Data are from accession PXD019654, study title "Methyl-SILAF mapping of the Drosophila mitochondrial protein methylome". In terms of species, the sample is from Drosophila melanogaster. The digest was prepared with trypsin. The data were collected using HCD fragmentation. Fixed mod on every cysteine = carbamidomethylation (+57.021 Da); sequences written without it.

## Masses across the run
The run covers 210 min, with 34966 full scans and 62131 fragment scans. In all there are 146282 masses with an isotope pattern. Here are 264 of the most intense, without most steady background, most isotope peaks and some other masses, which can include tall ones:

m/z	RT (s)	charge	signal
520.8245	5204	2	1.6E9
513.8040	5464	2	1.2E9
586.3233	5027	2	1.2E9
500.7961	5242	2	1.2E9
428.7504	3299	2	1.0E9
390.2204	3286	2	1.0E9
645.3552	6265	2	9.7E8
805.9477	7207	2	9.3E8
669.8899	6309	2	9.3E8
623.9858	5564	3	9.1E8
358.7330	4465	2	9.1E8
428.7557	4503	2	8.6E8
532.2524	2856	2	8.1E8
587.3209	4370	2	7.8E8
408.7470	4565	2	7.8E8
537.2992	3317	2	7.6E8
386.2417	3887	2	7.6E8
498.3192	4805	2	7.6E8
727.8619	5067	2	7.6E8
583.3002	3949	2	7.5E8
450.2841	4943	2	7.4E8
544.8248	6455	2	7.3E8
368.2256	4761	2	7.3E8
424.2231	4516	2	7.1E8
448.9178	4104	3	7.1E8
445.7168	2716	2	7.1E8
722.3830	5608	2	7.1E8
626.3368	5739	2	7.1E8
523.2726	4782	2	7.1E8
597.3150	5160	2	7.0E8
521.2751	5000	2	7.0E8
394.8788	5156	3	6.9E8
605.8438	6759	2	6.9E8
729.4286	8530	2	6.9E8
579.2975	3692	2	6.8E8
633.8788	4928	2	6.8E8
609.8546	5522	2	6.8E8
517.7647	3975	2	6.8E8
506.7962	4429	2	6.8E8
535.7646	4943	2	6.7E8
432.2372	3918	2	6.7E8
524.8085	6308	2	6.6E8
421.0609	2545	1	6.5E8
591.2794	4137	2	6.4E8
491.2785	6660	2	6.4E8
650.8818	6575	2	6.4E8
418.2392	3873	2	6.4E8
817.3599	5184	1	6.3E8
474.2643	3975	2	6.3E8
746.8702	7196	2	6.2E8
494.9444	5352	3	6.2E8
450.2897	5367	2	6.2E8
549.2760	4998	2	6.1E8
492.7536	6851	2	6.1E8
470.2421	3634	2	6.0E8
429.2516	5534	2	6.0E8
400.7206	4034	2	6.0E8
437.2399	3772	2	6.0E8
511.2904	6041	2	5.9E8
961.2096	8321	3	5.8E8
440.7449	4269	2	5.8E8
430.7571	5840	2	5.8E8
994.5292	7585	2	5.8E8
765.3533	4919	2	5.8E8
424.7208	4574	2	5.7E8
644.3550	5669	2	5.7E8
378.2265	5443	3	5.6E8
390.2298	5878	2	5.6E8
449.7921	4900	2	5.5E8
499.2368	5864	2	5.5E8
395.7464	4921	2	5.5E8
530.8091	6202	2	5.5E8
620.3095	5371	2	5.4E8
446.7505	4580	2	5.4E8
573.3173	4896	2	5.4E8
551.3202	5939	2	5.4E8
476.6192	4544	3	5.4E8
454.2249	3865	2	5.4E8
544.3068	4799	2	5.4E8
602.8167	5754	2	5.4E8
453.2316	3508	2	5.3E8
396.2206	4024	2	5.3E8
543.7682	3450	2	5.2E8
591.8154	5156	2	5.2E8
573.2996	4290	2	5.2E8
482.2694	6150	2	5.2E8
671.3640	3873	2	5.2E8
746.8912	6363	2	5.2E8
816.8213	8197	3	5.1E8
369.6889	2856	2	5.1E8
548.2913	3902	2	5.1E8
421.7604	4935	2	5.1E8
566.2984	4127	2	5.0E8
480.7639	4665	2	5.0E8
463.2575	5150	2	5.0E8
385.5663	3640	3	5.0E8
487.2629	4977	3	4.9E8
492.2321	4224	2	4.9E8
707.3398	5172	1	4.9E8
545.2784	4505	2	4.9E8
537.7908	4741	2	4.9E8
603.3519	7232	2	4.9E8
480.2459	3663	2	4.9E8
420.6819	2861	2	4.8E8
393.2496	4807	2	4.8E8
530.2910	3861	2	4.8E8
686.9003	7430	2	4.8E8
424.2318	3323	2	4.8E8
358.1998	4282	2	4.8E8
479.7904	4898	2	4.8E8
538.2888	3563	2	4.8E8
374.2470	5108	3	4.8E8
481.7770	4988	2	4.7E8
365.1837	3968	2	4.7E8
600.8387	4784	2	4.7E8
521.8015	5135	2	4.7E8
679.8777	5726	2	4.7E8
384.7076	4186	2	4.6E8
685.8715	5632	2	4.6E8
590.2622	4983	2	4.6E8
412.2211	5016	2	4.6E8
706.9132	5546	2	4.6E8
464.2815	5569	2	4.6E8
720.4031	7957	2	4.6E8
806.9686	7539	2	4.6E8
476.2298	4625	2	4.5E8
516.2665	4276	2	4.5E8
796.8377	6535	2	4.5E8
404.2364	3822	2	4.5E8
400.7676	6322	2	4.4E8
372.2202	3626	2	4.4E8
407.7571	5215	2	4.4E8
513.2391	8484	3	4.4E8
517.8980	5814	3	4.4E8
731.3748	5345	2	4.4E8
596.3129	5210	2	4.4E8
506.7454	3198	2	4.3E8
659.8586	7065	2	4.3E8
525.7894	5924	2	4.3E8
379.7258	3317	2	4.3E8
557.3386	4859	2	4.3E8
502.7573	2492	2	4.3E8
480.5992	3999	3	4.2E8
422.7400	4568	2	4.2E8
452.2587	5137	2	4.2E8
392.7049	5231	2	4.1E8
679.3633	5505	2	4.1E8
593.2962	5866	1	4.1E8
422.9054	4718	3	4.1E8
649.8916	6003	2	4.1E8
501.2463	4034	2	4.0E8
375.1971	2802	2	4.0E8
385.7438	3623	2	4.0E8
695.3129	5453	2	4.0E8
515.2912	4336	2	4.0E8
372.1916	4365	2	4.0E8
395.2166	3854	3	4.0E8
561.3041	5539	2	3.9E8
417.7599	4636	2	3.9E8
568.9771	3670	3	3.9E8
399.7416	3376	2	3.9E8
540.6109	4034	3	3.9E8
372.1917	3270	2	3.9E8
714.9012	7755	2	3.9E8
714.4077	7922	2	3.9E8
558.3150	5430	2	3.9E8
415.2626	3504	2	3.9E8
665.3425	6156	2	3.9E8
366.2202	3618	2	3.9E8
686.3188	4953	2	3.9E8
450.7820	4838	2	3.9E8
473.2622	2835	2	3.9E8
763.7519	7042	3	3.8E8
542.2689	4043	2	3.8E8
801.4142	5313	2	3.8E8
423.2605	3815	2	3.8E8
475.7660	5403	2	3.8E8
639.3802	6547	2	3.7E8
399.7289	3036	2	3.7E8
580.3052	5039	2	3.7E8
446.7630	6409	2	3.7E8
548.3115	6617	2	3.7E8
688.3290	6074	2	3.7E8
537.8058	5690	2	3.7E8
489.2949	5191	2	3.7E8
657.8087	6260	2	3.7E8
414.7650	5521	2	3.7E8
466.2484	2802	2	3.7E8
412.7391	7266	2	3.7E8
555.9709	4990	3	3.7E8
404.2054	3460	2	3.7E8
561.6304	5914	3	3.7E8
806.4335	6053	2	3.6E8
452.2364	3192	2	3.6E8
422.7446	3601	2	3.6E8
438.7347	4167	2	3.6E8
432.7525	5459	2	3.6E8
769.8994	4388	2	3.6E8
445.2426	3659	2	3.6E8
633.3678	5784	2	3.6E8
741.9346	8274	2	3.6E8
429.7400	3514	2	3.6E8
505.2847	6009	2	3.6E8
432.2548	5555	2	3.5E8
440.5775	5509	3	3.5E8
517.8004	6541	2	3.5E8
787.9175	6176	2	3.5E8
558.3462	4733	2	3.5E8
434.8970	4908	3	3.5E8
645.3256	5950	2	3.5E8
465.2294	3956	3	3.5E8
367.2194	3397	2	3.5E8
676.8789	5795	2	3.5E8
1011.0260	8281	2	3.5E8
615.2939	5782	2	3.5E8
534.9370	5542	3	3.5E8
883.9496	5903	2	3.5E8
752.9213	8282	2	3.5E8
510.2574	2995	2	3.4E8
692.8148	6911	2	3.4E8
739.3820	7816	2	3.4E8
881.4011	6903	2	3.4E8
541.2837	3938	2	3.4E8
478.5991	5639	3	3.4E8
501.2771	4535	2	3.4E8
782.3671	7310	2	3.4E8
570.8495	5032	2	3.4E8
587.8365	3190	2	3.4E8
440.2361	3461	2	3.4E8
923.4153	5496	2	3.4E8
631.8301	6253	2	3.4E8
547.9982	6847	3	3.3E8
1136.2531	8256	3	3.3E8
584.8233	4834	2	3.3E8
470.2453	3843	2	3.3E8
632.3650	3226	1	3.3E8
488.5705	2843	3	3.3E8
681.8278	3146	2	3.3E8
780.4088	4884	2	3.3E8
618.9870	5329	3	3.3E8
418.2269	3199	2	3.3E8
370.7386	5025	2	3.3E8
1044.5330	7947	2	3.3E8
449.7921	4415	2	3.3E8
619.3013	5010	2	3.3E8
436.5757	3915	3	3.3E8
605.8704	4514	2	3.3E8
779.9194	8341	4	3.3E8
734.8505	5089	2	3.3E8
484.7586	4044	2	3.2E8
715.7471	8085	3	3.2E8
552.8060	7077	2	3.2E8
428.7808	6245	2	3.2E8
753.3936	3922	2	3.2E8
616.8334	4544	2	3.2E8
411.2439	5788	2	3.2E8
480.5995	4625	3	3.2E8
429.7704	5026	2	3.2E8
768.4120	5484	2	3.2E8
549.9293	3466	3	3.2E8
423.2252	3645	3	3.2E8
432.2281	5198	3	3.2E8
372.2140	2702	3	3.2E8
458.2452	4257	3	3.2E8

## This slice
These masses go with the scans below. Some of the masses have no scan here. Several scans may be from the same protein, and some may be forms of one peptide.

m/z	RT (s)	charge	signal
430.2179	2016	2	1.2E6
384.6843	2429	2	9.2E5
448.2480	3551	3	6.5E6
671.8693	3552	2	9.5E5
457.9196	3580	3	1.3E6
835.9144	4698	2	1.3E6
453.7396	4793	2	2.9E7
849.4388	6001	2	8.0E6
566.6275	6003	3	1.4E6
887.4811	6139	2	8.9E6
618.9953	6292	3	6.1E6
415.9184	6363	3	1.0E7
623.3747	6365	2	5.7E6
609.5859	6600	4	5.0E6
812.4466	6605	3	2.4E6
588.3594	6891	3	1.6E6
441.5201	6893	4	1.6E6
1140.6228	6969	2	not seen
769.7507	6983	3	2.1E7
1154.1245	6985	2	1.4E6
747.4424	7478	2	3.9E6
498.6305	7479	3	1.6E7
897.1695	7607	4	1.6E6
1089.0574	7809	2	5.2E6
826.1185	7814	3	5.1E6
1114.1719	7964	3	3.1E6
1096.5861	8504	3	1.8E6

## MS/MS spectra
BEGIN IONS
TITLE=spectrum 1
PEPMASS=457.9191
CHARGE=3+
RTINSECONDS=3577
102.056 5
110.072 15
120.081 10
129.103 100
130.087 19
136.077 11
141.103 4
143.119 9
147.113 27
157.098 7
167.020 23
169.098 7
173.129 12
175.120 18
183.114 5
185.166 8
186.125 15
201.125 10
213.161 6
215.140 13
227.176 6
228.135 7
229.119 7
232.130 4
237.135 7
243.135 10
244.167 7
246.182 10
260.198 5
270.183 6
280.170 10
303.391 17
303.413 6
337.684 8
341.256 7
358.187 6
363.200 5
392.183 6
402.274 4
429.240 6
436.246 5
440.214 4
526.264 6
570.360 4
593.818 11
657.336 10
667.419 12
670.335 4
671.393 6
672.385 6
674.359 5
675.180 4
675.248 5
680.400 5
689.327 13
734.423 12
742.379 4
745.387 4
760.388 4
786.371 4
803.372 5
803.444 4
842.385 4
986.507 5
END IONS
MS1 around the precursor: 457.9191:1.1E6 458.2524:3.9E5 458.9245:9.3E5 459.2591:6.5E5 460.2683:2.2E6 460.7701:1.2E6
Rank 1: GKTVDHGFQGVVK, 0.99
Protein: Large ribosomal subunit protein uL3m (mRpL3, Q9VXQ0)
Labelled peaks: 129.103 = y1-H2O, 147.113 = y1, 130.087 = y1-NH3, 110.072 = Imm-H, 186.125 = b2, 734.423 = y7, 173.129 = y3++, 593.818 = y11++, 120.081 = Imm-F, 246.182 = y2, 169.098 = b2-NH3, 986.507 = y9, 436.246 = y8++, 402.274 = y4

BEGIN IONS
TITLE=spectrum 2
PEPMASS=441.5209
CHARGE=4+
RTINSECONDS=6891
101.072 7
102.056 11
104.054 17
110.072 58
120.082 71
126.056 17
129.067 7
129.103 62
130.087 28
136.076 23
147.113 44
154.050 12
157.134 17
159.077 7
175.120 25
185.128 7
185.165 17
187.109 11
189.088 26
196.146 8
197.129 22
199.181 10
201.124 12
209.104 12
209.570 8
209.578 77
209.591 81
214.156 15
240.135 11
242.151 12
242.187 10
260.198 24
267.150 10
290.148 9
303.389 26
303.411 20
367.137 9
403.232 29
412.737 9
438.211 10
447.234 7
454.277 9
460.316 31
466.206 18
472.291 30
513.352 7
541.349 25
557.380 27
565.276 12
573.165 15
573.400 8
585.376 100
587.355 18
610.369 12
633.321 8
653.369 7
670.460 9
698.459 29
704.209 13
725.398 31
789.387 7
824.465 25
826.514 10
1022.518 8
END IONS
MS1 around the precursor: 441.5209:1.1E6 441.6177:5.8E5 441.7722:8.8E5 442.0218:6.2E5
Rank 1: IRTTLLQIVDNHVIK, 0.99
Protein: Large ribosomal subunit protein uL3m (mRpL3, Q9VXQ0)
Labelled peaks: 585.376 = b5, 129.103 = y1-H2O, 110.072 = Imm-H, 147.113 = y1, 725.398 = y6, 472.291 = b4, 698.459 = b6, 130.087 = y1-NH3, 557.380 = a5, 824.465 = y7, 260.198 = y2, 466.206 = internal VDNH, 610.369 = y5, 242.187 = y2-H2O, 826.514 = b7, 412.737 = y7++, 454.277 = b4-H2O, 670.460 = a6, 367.137 = internal DNH, 101.072 = Imm-Q

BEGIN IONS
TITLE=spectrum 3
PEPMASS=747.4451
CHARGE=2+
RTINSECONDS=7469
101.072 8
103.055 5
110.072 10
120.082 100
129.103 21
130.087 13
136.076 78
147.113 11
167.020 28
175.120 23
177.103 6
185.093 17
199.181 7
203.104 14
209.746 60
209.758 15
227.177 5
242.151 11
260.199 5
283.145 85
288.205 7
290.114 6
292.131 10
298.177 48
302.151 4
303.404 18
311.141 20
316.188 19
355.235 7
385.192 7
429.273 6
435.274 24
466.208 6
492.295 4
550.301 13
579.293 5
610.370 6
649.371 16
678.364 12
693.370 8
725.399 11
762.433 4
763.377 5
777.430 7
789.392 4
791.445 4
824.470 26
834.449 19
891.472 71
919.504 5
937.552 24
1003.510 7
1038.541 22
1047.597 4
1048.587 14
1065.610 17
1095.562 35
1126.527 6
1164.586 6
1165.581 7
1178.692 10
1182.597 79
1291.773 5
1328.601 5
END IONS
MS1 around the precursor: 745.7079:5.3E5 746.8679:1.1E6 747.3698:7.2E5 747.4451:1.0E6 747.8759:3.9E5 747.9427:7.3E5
Compared with scan 2, this peptide measures about 269.18 Da lighter. The peaks in common include scan 2's y1, y2, y5, y6 and y7. Shifted by that mass: that scan's b5 to 316.188 (b3 here), b6 to 429.273 (b4 here).
Rank 1: TTLLQIVDNHVIK, 0.99
Protein: Large ribosomal subunit protein uL3m (mRpL3, Q9VXQ0)
Labelled peaks: 298.177 = b3-H2O, 824.470 = y7, 937.552 = y8, 129.103 = y1-H2O, 316.188 = b3, 1065.610 = y9, 185.093 = b2-H2O, 1048.587 = y9-NH3, 203.104 = b2, 130.087 = y1-NH3, 147.113 = y1, 725.399 = y6, 1178.692 = y10, 110.072 = Imm-H, 101.072 = Imm-Q, 355.235 = internal LLQ, 429.273 = b4, 466.208 = internal VDNH, 610.370 = y5, 260.199 = y2, 1291.773 = y11, 1047.597 = y9-H2O

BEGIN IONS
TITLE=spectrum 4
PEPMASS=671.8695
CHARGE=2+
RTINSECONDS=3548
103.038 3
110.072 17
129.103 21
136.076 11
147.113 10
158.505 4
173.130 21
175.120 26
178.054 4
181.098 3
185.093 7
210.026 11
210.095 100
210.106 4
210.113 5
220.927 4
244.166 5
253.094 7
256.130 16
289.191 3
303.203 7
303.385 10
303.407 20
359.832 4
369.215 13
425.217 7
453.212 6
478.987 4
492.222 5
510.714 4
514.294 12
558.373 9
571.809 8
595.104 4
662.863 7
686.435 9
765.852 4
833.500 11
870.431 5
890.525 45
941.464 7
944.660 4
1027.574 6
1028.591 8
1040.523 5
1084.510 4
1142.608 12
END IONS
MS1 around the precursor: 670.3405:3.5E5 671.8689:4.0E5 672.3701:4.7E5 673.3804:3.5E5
Rank 1: TVDHGFQGVVKR, 0.99
Protein: Large ribosomal subunit protein uL3m (mRpL3, Q9VXQ0)
Labelled peaks: 890.525 = y8, 175.120 = y1, 173.130 = a2, 110.072 = Imm-H, 1142.608 = y10, 514.294 = y9++, 833.500 = y7, 686.435 = y6, 558.373 = y5, 571.809 = y10++, 662.863 = parent-H2O++, 425.217 = a4, 941.464 = b9, 453.212 = b4, 1027.574 = y9, 1040.523 = b10, 492.222 = b5-H2O

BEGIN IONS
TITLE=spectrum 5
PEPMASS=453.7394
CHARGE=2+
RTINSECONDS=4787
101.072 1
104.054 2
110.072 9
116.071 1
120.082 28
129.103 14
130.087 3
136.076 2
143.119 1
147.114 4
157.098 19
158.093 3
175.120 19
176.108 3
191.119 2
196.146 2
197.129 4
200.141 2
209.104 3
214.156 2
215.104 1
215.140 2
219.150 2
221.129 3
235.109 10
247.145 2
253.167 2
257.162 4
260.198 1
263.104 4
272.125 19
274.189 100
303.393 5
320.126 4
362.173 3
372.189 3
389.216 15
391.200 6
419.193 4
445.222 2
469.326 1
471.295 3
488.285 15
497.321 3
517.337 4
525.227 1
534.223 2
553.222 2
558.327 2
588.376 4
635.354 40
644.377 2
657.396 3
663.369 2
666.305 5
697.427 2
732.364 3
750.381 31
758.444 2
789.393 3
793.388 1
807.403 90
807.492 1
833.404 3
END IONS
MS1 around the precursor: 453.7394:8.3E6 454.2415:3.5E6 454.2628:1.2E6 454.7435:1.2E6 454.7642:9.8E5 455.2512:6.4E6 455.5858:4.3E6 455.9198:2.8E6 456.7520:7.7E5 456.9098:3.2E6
Rank 1: VGDFVDVR, 0.99
Protein: Large ribosomal subunit protein uL3m (mRpL3, Q9VXQ0)
Labelled peaks: 274.189 = y2, 807.403 = y7, 635.354 = y5, 750.381 = y6, 120.082 = Imm-F, 175.120 = y1, 272.125 = b3, 157.098 = b2, 389.216 = y3, 488.285 = y4, 129.103 = a2, 235.109 = internal DF-CO, 391.200 = a4, 257.162 = y2-NH3, 419.193 = b4, 263.104 = internal DF, 320.126 = internal GDF, 789.393 = y7-H2O, 158.093 = y1-NH3, 362.173 = internal DFV, 372.189 = y3-NH3, 732.364 = b7, 219.150 = internal FV-CO, 445.222 = parent-NH3++, 247.145 = internal FV, 215.104 = internal VD

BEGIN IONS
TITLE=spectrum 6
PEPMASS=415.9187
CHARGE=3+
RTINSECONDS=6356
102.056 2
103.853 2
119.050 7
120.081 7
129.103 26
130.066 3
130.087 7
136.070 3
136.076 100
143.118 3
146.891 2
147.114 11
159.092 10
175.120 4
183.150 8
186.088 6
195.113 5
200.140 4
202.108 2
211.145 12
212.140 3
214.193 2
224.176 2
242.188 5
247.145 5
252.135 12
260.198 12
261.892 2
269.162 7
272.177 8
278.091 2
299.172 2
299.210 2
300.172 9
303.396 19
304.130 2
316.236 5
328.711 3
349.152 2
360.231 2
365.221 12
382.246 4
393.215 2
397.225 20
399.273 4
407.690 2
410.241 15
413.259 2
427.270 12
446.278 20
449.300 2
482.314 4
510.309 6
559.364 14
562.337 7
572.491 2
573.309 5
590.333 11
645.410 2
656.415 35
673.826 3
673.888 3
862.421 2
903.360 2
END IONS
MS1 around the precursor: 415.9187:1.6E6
Rank 1: KIGQYPLWLK, 0.99
Protein: Large ribosomal subunit protein uL3m (mRpL3, Q9VXQ0)
Labelled peaks: 136.076 = Imm-Y, 656.415 = y5, 129.103 = y1-H2O, 446.278 = y3, 397.225 = internal PLW, 410.241 = y6++, 559.364 = y4, 211.145 = internal PL, 427.270 = b4, 260.198 = y2, 147.114 = y1, 590.333 = b5, 159.092 = Imm-W, 300.172 = internal LW, 183.150 = internal PL-CO, 272.177 = internal LW-CO, 562.337 = a5, 130.087 = y1-NH3, 510.309 = internal PLWL, 186.088 = internal GQ, 573.309 = b5-NH3, 242.188 = b2, 399.273 = a4, 328.711 = y5++, 413.259 = internal LWL, 214.193 = a2, 349.152 = internal GQY, 299.210 = b3, 299.172 = internal IGQ, 224.176 = b2-H2O

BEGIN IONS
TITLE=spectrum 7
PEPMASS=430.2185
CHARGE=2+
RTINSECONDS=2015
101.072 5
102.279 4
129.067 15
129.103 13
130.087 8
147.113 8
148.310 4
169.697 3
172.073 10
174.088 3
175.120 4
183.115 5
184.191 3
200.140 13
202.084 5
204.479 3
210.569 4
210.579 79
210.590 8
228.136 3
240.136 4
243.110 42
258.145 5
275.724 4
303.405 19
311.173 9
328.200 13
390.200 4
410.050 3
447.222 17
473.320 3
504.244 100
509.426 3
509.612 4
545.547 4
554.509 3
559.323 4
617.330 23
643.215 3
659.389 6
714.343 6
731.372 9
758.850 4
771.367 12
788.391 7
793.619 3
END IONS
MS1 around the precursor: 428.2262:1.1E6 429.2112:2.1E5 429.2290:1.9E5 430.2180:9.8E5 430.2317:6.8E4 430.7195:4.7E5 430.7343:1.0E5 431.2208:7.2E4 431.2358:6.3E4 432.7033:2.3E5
Rank 1: AGNIGGGGEK, 0.99
Protein: Large ribosomal subunit protein uL3m (mRpL3, Q9VXQ0)
Labelled peaks: 504.244 = y6, 243.110 = b3, 617.330 = y7, 447.222 = y5, 129.067 = b2, 129.103 = y1-H2O, 200.140 = internal NI-CO, 771.367 = y9-NH3, 172.073 = internal GN, 731.372 = y8, 147.113 = y1, 130.087 = y1-NH3, 788.391 = y9, 714.343 = y8-NH3, 258.145 = y2-H2O, 101.072 = a2, 390.200 = y4, 228.136 = internal NI

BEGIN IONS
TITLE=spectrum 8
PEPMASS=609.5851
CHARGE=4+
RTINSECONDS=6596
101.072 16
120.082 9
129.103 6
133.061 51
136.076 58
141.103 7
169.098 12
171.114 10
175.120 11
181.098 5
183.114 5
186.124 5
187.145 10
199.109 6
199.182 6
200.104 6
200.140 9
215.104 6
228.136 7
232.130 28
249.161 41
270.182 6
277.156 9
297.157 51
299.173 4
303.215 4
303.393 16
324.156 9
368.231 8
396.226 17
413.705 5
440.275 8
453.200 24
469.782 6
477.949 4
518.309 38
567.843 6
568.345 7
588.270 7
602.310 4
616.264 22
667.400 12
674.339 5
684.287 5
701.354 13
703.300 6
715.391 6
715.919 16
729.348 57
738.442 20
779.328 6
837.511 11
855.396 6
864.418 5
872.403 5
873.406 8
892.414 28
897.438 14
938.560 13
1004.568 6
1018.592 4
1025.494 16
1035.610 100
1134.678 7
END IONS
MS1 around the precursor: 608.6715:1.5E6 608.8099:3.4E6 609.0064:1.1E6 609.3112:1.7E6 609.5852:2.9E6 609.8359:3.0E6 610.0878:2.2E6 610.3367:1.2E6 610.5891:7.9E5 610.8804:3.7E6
Rank 1: YIPPEEYLPAQVPTVANLHKR, 0.99
Protein: Large ribosomal subunit protein uL3m (mRpL3, Q9VXQ0)
Labelled peaks: 1035.610 = y9, 136.076 = Imm-Y, 729.348 = b6, 297.157 = internal PAQ, 249.161 = a2, 518.309 = y9++, 892.414 = b7, 453.200 = internal PPEE, 616.264 = internal PPEEY, 738.442 = y6, 396.226 = internal PAQV, 101.072 = Imm-Q, 715.919 = y13++, 938.560 = y8, 701.354 = a6, 667.400 = y5, 169.098 = internal PA, 175.120 = y1, 837.511 = y7, 171.114 = internal VA, 324.156 = internal PPE, 277.156 = b2, 200.140 = internal QV-CO, 440.275 = y3, 141.103 = internal PA-CO, 228.136 = internal QV, 568.345 = y10++ 13C, 1134.678 = y10, 567.843 = y10++, 469.782 = y8++, 200.104 = internal AQ, 199.109 = internal PT, 181.098 = internal PT-H2O, 864.418 = a7, 1018.592 = y9-NH3, 303.215 = y2, 299.173 = internal AQV

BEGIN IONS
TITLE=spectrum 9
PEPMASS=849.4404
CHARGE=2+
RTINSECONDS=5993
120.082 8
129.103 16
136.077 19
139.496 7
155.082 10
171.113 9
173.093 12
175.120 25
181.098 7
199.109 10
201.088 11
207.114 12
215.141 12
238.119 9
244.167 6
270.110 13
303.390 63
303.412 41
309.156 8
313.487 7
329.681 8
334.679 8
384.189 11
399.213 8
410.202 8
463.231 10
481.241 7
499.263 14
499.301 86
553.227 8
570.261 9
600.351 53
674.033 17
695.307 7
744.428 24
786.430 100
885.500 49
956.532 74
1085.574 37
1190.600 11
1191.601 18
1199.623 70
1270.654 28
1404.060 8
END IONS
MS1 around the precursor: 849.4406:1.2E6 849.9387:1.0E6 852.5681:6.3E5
Rank 1: TAGPTANEAVWTPNLR, 0.99
Protein: Large ribosomal subunit protein uL3m (mRpL3, Q9VXQ0)
Labelled peaks: 786.430 = y6, 499.301 = y4, 956.532 = y8, 1199.623 = y10, 600.351 = y5, 885.500 = y7, 1085.574 = y9, 1270.654 = y11, 175.120 = y1, 173.093 = b2, 384.189 = internal PTAN, 201.088 = internal EA, 155.082 = b2-H2O, 199.109 = internal PT, 171.113 = internal AV, 410.202 = b5-H2O, 309.156 = b4-H2O, 481.241 = b6-H2O, 181.098 = internal PT-H2O

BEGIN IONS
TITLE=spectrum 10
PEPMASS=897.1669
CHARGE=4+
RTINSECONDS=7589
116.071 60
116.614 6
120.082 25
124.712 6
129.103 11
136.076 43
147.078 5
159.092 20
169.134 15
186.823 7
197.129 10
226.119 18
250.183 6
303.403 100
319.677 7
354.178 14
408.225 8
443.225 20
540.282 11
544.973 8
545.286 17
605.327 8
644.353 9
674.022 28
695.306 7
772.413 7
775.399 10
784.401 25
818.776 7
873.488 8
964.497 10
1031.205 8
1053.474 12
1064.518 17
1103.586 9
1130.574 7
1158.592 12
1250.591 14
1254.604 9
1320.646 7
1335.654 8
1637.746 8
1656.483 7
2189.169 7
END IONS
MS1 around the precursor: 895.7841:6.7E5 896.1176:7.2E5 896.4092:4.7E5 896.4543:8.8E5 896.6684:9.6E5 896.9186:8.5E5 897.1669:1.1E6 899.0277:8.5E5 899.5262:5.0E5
Rank 1: NKEAPPFPTFYGEPQQDGDDVWYEQVHNFK as its M+3 isotope, 0.35 or NKEAPPFPTFYGEPQ[Deamidated]QDGDDVWYEQVHNFK as its M+2 isotope, 0.30 or NKEAPPFPTFYGEPQQ[Deamidated]DGDDVWYEQVHNFK as its M+2 isotope, 0.25
The extra dalton could be deamidation or an isotope peak.
Protein: Large ribosomal subunit protein uL3m (mRpL3, Q9VXQ0)
Labelled peaks under the best match: 136.076 = Imm-Y, 120.082 = Imm-F, 784.401 = b7, 443.225 = b4, 159.092 = Imm-W, 226.119 = b2-NH3, 1064.518 = y8, 545.286 = y4, 354.178 = b3-H2O, 1250.591 = y9, 129.103 = y1-H2O, 540.282 = b5, 964.497 = b9-H2O, 644.353 = y5, 408.225 = y3, 695.306 = internal PTFYGE, 772.413 = y6

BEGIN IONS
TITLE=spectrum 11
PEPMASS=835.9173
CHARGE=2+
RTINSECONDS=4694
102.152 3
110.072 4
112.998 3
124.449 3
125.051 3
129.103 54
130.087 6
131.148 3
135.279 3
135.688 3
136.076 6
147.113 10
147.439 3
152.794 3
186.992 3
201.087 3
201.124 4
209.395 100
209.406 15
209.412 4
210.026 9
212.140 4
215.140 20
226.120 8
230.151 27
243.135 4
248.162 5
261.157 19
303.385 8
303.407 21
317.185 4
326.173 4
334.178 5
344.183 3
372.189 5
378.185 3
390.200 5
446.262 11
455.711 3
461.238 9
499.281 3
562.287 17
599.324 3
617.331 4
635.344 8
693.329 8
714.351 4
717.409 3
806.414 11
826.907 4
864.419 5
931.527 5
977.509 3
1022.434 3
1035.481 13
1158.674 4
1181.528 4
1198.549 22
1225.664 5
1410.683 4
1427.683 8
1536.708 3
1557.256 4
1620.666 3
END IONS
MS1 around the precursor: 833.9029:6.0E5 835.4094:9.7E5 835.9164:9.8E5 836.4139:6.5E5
Rank 1: EITKYNDLMTAENK as its M+1 isotope, 0.99
Protein: Large ribosomal subunit protein uL3m (mRpL3, Q9VXQ0)
Labelled peaks: 129.103 = y1-H2O, 1198.549 = y10, 215.140 = a2, 261.157 = y2, 562.287 = y5, 1035.481 = y9, 806.414 = y7, 147.113 = y1, 461.238 = y4, 1427.683 = y12, 693.329 = y6, 635.344 = b5, 130.087 = y1-NH3, 136.076 = Imm-Y, 390.200 = y3, 372.189 = y3-H2O, 864.419 = b7, 714.351 = y12++, 243.135 = b2, 326.173 = b3-H2O, 1181.528 = y10-NH3, 826.907 = parent-NH3++, 617.331 = b5-H2O, 977.509 = b8, 344.183 = b3

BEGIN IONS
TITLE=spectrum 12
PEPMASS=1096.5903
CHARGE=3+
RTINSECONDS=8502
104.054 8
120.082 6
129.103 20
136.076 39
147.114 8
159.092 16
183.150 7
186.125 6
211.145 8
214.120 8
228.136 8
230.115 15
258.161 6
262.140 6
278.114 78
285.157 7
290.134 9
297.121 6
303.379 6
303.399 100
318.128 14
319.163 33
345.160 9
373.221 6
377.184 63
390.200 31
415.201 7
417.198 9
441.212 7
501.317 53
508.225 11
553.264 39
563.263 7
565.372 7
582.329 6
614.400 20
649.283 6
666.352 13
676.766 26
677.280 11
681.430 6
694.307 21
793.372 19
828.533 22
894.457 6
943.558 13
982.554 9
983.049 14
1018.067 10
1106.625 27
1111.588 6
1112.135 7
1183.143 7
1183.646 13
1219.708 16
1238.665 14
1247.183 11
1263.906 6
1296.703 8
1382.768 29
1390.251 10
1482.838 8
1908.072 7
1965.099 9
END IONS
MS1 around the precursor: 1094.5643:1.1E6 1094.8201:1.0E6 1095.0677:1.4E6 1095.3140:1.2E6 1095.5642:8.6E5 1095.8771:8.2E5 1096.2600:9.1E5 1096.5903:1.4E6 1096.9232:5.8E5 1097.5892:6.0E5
Rank 1: YNVMWVQGSSVAGPTGGLVYIYDTILPTRK as its M+2 isotope, 0.90
Protein: Large ribosomal subunit protein uL3m (mRpL3, Q9VXQ0)
Labelled peaks: 278.114 = b2, 377.184 = b3, 501.317 = y4, 136.076 = Imm-Y, 1382.768 = y11, 1106.625 = y9, 828.533 = y7, 694.307 = b5, 129.103 = y1-H2O, 614.400 = y5, 793.372 = b6, 1219.708 = y10, 159.092 = Imm-W, 983.049 = y18++ 13C, 1238.665 = y24-NH3++, 318.128 = internal MW, 943.558 = y8, 1183.646 = y23++ 13C, 1247.183 = y24++, 508.225 = b4, 677.280 = b5-NH3, 1018.067 = y19++, 345.160 = internal NVM, 290.134 = internal MW-CO, 982.554 = y18++, 417.198 = internal VMW, 214.120 = internal NV, 147.114 = y1, 1296.703 = y25++, 104.054 = Imm-M, 228.136 = internal VQ, 211.145 = internal LP, 1183.143 = y23++, 183.150 = internal LP-CO, 285.157 = internal VQG, 186.125 = internal NV-CO

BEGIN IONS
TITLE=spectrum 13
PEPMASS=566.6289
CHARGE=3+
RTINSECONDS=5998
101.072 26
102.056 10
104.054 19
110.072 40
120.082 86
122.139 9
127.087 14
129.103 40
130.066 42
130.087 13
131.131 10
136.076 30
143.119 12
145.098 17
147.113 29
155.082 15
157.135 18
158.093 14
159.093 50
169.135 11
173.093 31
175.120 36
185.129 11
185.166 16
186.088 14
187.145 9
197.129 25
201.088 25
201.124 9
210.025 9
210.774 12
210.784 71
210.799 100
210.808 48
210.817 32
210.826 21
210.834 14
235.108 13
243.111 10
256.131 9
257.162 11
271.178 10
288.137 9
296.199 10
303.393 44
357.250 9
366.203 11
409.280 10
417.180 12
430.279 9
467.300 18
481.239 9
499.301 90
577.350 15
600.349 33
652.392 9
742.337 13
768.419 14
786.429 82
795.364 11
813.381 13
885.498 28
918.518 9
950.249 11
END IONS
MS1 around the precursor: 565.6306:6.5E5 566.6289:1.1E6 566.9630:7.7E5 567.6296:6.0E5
Same neutral mass as scan 9, in a different charge state and at about the same time. Shared peaks include that scan's b2, y1, y4, y5, y6 and y7.
Rank 1: TAGPTANEAVWTPNLR, 0.90
Protein: Large ribosomal subunit protein uL3m (mRpL3, Q9VXQ0)
Labelled peaks: 499.301 = y4, 786.429 = y6, 159.093 = Imm-W, 175.120 = y1, 600.349 = y5, 173.093 = b2, 885.498 = y7, 145.098 = a2, 155.082 = b2-H2O, 768.419 = y6-H2O, 158.093 = y1-NH3, 813.381 = b9, 742.337 = b8, 795.364 = b9-H2O, 102.056 = Imm-E, 271.178 = y2-NH3, 481.239 = b6-H2O, 256.131 = internal GPT

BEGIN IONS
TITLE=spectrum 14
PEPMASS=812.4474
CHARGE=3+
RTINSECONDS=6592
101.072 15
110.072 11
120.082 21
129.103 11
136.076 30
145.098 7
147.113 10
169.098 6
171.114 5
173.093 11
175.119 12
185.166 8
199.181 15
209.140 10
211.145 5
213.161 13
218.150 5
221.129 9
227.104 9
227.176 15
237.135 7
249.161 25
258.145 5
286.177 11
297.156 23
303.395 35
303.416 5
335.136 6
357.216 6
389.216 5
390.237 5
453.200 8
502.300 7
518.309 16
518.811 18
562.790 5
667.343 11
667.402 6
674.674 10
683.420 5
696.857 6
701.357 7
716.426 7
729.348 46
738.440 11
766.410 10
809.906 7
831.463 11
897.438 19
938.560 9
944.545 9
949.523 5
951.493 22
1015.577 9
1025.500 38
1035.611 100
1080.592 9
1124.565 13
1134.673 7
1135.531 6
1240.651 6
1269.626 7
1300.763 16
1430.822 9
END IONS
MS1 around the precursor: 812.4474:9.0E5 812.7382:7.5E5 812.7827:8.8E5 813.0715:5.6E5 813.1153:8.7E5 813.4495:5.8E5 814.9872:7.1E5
Same neutral mass as scan 8, at another charge and at about the same time. Recurring here: that scan's b6, y1, y5, y6, y8, y9, y9++ and y10.
Rank 1: YIPPEEYLPAQVPTVANLHKR, 0.90
Protein: Large ribosomal subunit protein uL3m (mRpL3, Q9VXQ0)
Labelled peaks: 1035.611 = y9, 729.348 = b6, 136.076 = Imm-Y, 249.161 = a2, 297.156 = internal PAQ, 518.811 = y9++ 13C, 518.309 = y9++, 101.072 = Imm-Q, 175.119 = y1, 738.440 = y6, 110.072 = Imm-H, 938.560 = y8, 1430.822 = y13, 453.200 = internal PPEE, 1134.673 = y10, 701.357 = a6, 667.402 = y5
Likely co-fragmented peptide: IIMTSSNSGIYGNFGQVNYTAAK/3 at m/z 812.74, with 147.113 = y1, 218.150 = y2, 227.176 = b2, 390.237 = y4, 667.343 = y6, 766.410 = y7, 951.493 = y9, 1269.626 = y12

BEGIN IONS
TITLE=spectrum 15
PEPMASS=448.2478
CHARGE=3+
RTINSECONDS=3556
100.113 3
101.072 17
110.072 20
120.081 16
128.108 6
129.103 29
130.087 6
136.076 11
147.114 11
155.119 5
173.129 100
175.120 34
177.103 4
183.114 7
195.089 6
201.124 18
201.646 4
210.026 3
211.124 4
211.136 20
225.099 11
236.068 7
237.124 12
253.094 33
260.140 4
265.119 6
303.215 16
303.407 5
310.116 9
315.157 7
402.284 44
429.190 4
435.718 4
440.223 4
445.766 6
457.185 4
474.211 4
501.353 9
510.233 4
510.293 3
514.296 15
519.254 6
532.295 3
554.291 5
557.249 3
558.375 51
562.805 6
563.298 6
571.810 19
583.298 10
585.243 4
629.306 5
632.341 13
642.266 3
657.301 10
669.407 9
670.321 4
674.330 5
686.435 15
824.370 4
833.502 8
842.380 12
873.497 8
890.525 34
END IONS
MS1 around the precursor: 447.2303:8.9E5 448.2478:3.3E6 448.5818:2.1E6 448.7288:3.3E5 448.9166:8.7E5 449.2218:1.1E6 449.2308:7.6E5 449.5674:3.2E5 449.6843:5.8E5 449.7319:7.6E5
The same neutral mass as scan 4, in a different charge state and at about the same time. Shared peaks include that scan's y1, y5, y6, y7, y8, y9++ and y10++.
Rank 1: TVDHGFQGVVKR, 0.99
Protein: Large ribosomal subunit protein uL3m (mRpL3, Q9VXQ0)
Labelled peaks: 173.129 = a2, 558.375 = y5, 402.284 = y3, 175.120 = y1, 890.525 = y8, 253.094 = internal DH, 110.072 = Imm-H, 571.810 = y10++, 201.124 = b2, 101.072 = Imm-Q, 303.215 = y2, 120.081 = Imm-F, 686.435 = y6, 514.296 = y9++, 842.380 = b8, 225.099 = internal DH-CO, 657.301 = b6, 501.353 = y4, 669.407 = y6-NH3, 310.116 = internal DHG, 873.497 = y8-NH3, 833.502 = y7, 183.114 = b2-H2O, 195.089 = internal HG, 445.766 = y8++, 563.298 = y10-NH3++, 562.805 = y10-H2O++, 629.306 = a6, 510.233 = b5, 457.185 = internal DHGF, 201.646 = y3++, 824.370 = b8-H2O

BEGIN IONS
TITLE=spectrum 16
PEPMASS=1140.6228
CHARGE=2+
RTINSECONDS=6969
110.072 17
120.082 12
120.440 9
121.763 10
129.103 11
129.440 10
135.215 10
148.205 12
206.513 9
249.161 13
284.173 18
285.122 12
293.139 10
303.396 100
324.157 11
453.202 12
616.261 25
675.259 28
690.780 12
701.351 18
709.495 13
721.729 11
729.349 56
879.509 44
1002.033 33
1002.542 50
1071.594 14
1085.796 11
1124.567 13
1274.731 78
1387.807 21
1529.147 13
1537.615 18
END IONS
Rank 1: YIPPEEYLPAQVPTVANLHK as its M+1 isotope, 0.90
Protein: Large ribosomal subunit protein uL3m (mRpL3, Q9VXQ0)
Labelled peaks: 1274.731 = y12, 729.349 = b6, 1002.542 = y18++ 13C, 879.509 = y8, 1002.033 = y18++, 616.261 = internal PPEEY, 1387.807 = y13, 284.173 = y2, 701.351 = a6, 110.072 = Imm-H, 249.161 = a2, 453.202 = internal PPEE, 324.157 = internal PPE, 129.103 = y1-H2O

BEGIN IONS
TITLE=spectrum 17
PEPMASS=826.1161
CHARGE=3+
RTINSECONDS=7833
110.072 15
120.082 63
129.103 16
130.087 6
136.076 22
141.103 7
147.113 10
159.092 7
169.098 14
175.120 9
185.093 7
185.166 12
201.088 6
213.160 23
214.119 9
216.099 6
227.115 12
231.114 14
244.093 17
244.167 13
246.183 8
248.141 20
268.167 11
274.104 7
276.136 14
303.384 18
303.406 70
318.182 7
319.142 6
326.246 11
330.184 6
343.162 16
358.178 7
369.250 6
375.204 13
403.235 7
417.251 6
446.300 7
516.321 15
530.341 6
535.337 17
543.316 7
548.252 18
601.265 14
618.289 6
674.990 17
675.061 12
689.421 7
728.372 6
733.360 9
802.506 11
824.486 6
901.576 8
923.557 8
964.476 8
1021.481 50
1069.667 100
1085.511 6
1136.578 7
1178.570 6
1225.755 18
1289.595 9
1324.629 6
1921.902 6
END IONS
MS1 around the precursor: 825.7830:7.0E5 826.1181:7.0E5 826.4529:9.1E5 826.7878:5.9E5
Rank 1: QFVNEVGTNNFGVPAVIKDSLVK as its M+1 isotope, 0.98
Protein: Large ribosomal subunit protein uL3m (mRpL3, Q9VXQ0)
Labelled peaks: 1069.667 = y10, 120.082 = Imm-F, 248.141 = a2, 1225.755 = y12, 535.337 = y10++, 343.162 = internal VNE, 129.103 = y1-H2O, 601.265 = b5-NH3, 276.136 = b2, 375.204 = b3, 802.506 = y7, 268.167 = internal VPA, 147.113 = y1, 1289.595 = b12-H2O, 901.576 = y8, 246.183 = y2, 543.316 = y5-H2O, 358.178 = b3-NH3, 689.421 = y6, 446.300 = y4, 618.289 = b5, 130.087 = y1-NH3, 1085.511 = b10-H2O, 319.142 = internal NFG

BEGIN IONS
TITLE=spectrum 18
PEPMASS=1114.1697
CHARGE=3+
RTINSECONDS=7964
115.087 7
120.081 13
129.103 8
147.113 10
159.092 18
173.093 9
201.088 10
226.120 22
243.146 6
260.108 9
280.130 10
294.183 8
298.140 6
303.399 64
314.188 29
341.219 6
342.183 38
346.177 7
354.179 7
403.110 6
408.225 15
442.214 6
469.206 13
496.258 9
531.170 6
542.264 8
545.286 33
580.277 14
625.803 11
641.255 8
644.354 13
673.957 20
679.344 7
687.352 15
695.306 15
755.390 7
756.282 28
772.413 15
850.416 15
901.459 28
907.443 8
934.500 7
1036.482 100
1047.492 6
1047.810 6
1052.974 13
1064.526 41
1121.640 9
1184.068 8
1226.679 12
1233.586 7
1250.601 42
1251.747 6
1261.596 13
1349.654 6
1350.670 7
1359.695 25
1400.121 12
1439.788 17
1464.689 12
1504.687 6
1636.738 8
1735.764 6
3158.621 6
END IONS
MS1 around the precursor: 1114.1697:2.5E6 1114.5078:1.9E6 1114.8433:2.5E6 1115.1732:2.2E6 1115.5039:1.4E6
Rank 1: EAPPFPTFYGEPQQDGDDVWYEQVHNFK, 0.99
Protein: Large ribosomal subunit protein uL3m (mRpL3, Q9VXQ0)
Labelled peaks: 1250.601 = y9, 1064.526 = y8, 342.183 = internal PPF, 545.286 = y4, 901.459 = y7, 159.092 = Imm-W, 695.306 = internal PTFYGE, 408.225 = y3, 687.352 = internal PPFPTF, 772.413 = y6, 1052.974 = y17++, 644.354 = y5, 120.081 = Imm-F, 469.206 = internal TFYG, 1400.121 = y23++, 1464.689 = y11, 625.803 = y9++, 201.088 = b2, 147.113 = y1, 280.130 = b3-H2O, 173.093 = a2, 129.103 = y1-H2O, 641.255 = internal PQQDGD, 1636.738 = y13, 542.264 = b5, 294.183 = y2, 354.179 = internal PQQ, 346.177 = internal FPT, 755.390 = y6-NH3, 298.140 = b3, 1047.492 = y8-NH3, 403.110 = internal DGDD

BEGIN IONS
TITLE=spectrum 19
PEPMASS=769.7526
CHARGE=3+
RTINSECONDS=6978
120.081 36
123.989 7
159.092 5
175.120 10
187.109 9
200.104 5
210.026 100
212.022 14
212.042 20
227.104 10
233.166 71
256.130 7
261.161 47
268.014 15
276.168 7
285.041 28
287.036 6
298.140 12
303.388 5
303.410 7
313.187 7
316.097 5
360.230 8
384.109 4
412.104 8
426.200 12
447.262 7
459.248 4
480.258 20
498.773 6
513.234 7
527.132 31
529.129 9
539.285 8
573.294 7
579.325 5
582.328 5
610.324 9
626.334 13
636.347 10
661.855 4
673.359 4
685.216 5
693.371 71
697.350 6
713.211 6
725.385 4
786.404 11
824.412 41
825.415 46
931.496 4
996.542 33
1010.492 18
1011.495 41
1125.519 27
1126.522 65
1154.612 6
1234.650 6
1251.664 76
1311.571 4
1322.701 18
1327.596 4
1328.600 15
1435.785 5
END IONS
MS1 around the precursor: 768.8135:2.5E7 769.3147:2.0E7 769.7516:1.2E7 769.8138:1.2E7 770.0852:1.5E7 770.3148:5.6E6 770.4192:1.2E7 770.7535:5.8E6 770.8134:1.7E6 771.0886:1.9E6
Rank 1: FIVSPEAQLAPGTPLNVNHFR, 0.99
Protein: Large ribosomal subunit protein uL3m (mRpL3, Q9VXQ0)
Labelled peaks: 1251.664 = y11, 233.166 = a2, 261.161 = b2, 120.081 = Imm-F, 996.542 = y8, 1322.701 = y12, 626.334 = y11++, 426.200 = internal PEAQ, 298.140 = internal PEA, 786.404 = y6, 175.120 = y1, 610.324 = internal PEAQLA, 539.285 = internal PEAQL, 360.230 = b3, 573.294 = y4, 447.262 = b4, 313.187 = internal AQL, 256.130 = internal PGT, 498.773 = y8++, 1154.612 = y10, 1435.785 = y13, 673.359 = b6, 661.855 = y12++, 459.248 = y3

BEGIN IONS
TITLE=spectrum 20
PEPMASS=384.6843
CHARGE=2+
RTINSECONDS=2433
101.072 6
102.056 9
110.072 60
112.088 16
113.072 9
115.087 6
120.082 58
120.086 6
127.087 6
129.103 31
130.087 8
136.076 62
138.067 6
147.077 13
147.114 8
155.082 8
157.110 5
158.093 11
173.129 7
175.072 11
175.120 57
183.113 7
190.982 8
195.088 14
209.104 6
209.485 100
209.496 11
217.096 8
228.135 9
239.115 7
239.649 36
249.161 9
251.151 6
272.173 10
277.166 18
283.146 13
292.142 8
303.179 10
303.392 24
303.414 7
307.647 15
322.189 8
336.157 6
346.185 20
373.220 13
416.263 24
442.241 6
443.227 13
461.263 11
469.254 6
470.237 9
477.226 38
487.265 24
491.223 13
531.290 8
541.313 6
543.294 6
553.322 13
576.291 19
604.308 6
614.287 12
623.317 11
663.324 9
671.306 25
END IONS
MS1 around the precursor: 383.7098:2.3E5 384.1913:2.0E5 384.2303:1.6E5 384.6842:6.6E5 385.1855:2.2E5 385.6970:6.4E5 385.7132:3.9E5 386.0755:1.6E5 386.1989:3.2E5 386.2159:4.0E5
Rank 1: PGHMGNR, 0.95
Protein: Large ribosomal subunit protein uL3m (mRpL3, Q9VXQ0)
Labelled peaks: 110.072 = Imm-H, 175.120 = y1, 477.226 = y4, 671.306 = y6, 346.185 = y3, 112.088 = Imm-R-NH3, 307.647 = y5++, 614.287 = y5, 158.093 = y1-NH3, 292.142 = b3, 155.082 = b2, 239.115 = y4++, 336.157 = y6++, 127.087 = a2, 157.110 = y1-H2O

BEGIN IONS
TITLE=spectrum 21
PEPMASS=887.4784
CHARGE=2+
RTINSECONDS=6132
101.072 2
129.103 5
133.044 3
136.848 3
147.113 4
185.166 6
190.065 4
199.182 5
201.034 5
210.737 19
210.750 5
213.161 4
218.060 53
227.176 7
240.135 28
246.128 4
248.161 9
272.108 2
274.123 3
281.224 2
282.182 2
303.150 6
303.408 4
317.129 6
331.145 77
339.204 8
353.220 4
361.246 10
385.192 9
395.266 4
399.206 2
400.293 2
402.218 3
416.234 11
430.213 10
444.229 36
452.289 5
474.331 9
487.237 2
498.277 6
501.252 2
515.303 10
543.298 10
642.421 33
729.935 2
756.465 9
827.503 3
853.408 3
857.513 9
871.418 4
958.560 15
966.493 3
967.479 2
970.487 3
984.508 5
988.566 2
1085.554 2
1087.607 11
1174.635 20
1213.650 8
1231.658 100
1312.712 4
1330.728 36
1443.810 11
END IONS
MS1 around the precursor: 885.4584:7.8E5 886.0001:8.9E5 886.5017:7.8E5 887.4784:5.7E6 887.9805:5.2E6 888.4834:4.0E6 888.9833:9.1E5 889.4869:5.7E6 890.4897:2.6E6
Rank 1: GCILVGSETTNPALLTK, 0.99
Protein: Large ribosomal subunit protein uL3m (mRpL3, Q9VXQ0)
Labelled peaks: 1231.658 = y12, 331.145 = b3, 218.060 = b2, 444.229 = b4, 1330.728 = y13, 642.421 = y6, 1174.635 = y11, 958.560 = y9, 1443.810 = y14, 1087.607 = y10, 416.234 = a4, 515.303 = a5, 361.246 = y3, 543.298 = b5, 756.465 = y7, 248.161 = y2, 857.513 = y8, 474.331 = y4, 1213.650 = y12-H2O, 227.176 = internal IL, 303.150 = a3, 185.166 = internal LV-CO, 199.182 = internal IL-CO, 129.103 = y1-H2O, 213.161 = internal LV, 147.113 = y1, 190.065 = a2, 1312.712 = y13-H2O, 246.128 = internal CI-CO, 395.266 = internal PALL, 274.123 = internal CI, 133.044 = Imm-C(cam), 282.182 = internal PAL

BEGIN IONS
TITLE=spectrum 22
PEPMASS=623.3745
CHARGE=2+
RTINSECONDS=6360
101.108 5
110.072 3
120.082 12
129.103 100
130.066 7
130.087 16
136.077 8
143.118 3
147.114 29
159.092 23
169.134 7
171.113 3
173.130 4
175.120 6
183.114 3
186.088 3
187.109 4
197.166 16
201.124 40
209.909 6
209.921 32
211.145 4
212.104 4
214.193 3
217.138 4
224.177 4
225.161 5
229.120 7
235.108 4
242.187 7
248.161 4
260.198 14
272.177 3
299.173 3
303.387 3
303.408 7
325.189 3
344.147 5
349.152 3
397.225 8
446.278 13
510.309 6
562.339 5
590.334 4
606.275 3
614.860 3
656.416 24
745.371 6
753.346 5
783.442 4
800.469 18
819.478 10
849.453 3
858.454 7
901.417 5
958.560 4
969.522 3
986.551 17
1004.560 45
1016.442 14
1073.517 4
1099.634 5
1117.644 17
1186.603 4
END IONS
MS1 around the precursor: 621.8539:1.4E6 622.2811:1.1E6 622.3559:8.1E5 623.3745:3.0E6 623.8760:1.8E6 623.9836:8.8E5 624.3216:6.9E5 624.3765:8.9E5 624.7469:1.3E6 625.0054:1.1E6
The same neutral mass as scan 6, at another charge and at about the same time. Shared peaks include that scan's b2, b5, y1, y2, y3 and y5.
Rank 1: KIGQYPLWLK, 0.99
Protein: Large ribosomal subunit protein uL3m (mRpL3, Q9VXQ0)
Labelled peaks: 129.103 = y1-H2O, 1004.560 = y8, 147.114 = y1, 656.416 = y5, 159.092 = Imm-W, 800.469 = b7, 986.551 = b8, 1117.644 = y9, 130.087 = y1-NH3, 260.198 = y2, 446.278 = y3, 819.478 = y6, 397.225 = internal PLW, 136.077 = Imm-Y, 242.187 = b2, 510.309 = internal PLWL, 1099.634 = b9, 101.108 = a1, 225.161 = b2-NH3, 562.339 = a5, 590.334 = b5, 224.177 = b2-H2O, 783.442 = b7-NH3, 958.560 = a8, 211.145 = internal PL, 171.113 = internal IG, 614.860 = parent-NH3++, 299.173 = internal IGQ, 349.152 = internal GQY, 969.522 = b8-NH3, 214.193 = a2, 186.088 = internal GQ, 143.118 = internal IG-CO

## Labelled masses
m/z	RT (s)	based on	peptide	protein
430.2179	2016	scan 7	AGNIGGGGEK	mRpL3
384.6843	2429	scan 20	PGHMGNR	mRpL3
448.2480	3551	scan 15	TVDHGFQGVVKR	mRpL3
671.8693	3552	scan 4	TVDHGFQGVVKR	mRpL3
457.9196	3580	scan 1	GKTVDHGFQGVVK	mRpL3
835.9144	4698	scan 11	EITKYNDLMTAENK as its M+1 isotope	mRpL3
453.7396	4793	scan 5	VGDFVDVR	mRpL3
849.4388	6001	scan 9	TAGPTANEAVWTPNLR	mRpL3
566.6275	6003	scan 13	TAGPTANEAVWTPNLR	mRpL3
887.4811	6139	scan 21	GCILVGSETTNPALLTK	mRpL3
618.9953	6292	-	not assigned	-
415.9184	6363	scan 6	KIGQYPLWLK	mRpL3
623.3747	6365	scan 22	KIGQYPLWLK	mRpL3
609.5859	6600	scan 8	YIPPEEYLPAQVPTVANLHKR	mRpL3
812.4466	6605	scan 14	YIPPEEYLPAQVPTVANLHKR	mRpL3
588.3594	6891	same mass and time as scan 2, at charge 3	IRTTLLQIVDNHVIK	mRpL3
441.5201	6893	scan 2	IRTTLLQIVDNHVIK	mRpL3
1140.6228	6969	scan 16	YIPPEEYLPAQVPTVANLHK as its M+1 isotope	mRpL3
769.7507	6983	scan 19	FIVSPEAQLAPGTPLNVNHFR	mRpL3
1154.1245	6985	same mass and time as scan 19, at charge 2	FIVSPEAQLAPGTPLNVNHFR	mRpL3
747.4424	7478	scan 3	TTLLQIVDNHVIK	mRpL3
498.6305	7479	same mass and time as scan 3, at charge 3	TTLLQIVDNHVIK	mRpL3
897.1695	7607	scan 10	NKEAPPFPTFYGEPQQDGDDVWYEQVHNFK as its M+3 isotope (uncertain)	mRpL3
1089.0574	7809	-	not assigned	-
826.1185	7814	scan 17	QFVNEVGTNNFGVPAVIKDSLVK as its M+1 isotope	mRpL3
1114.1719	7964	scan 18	EAPPFPTFYGEPQQDGDDVWYEQVHNFK	mRpL3
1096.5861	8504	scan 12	YNVMWVQGSSVAGPTGGLVYIYDTILPTRK as its M+2 isotope	mRpL3

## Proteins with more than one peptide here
- Scans 1, 2, 3, 4, 5, 6, 7, 8, 9, 10, 11, 12, 13, 14, 15, 16, 17, 18, 19, 20, 21 and 22: 18 peptides of Large ribosomal subunit protein uL3m (mRpL3, Q9VXQ0). These scans cover residues 46-98, 106-115, 120-172, 192-234, 253-262, 272-278 and 294-353 of its 362 residues.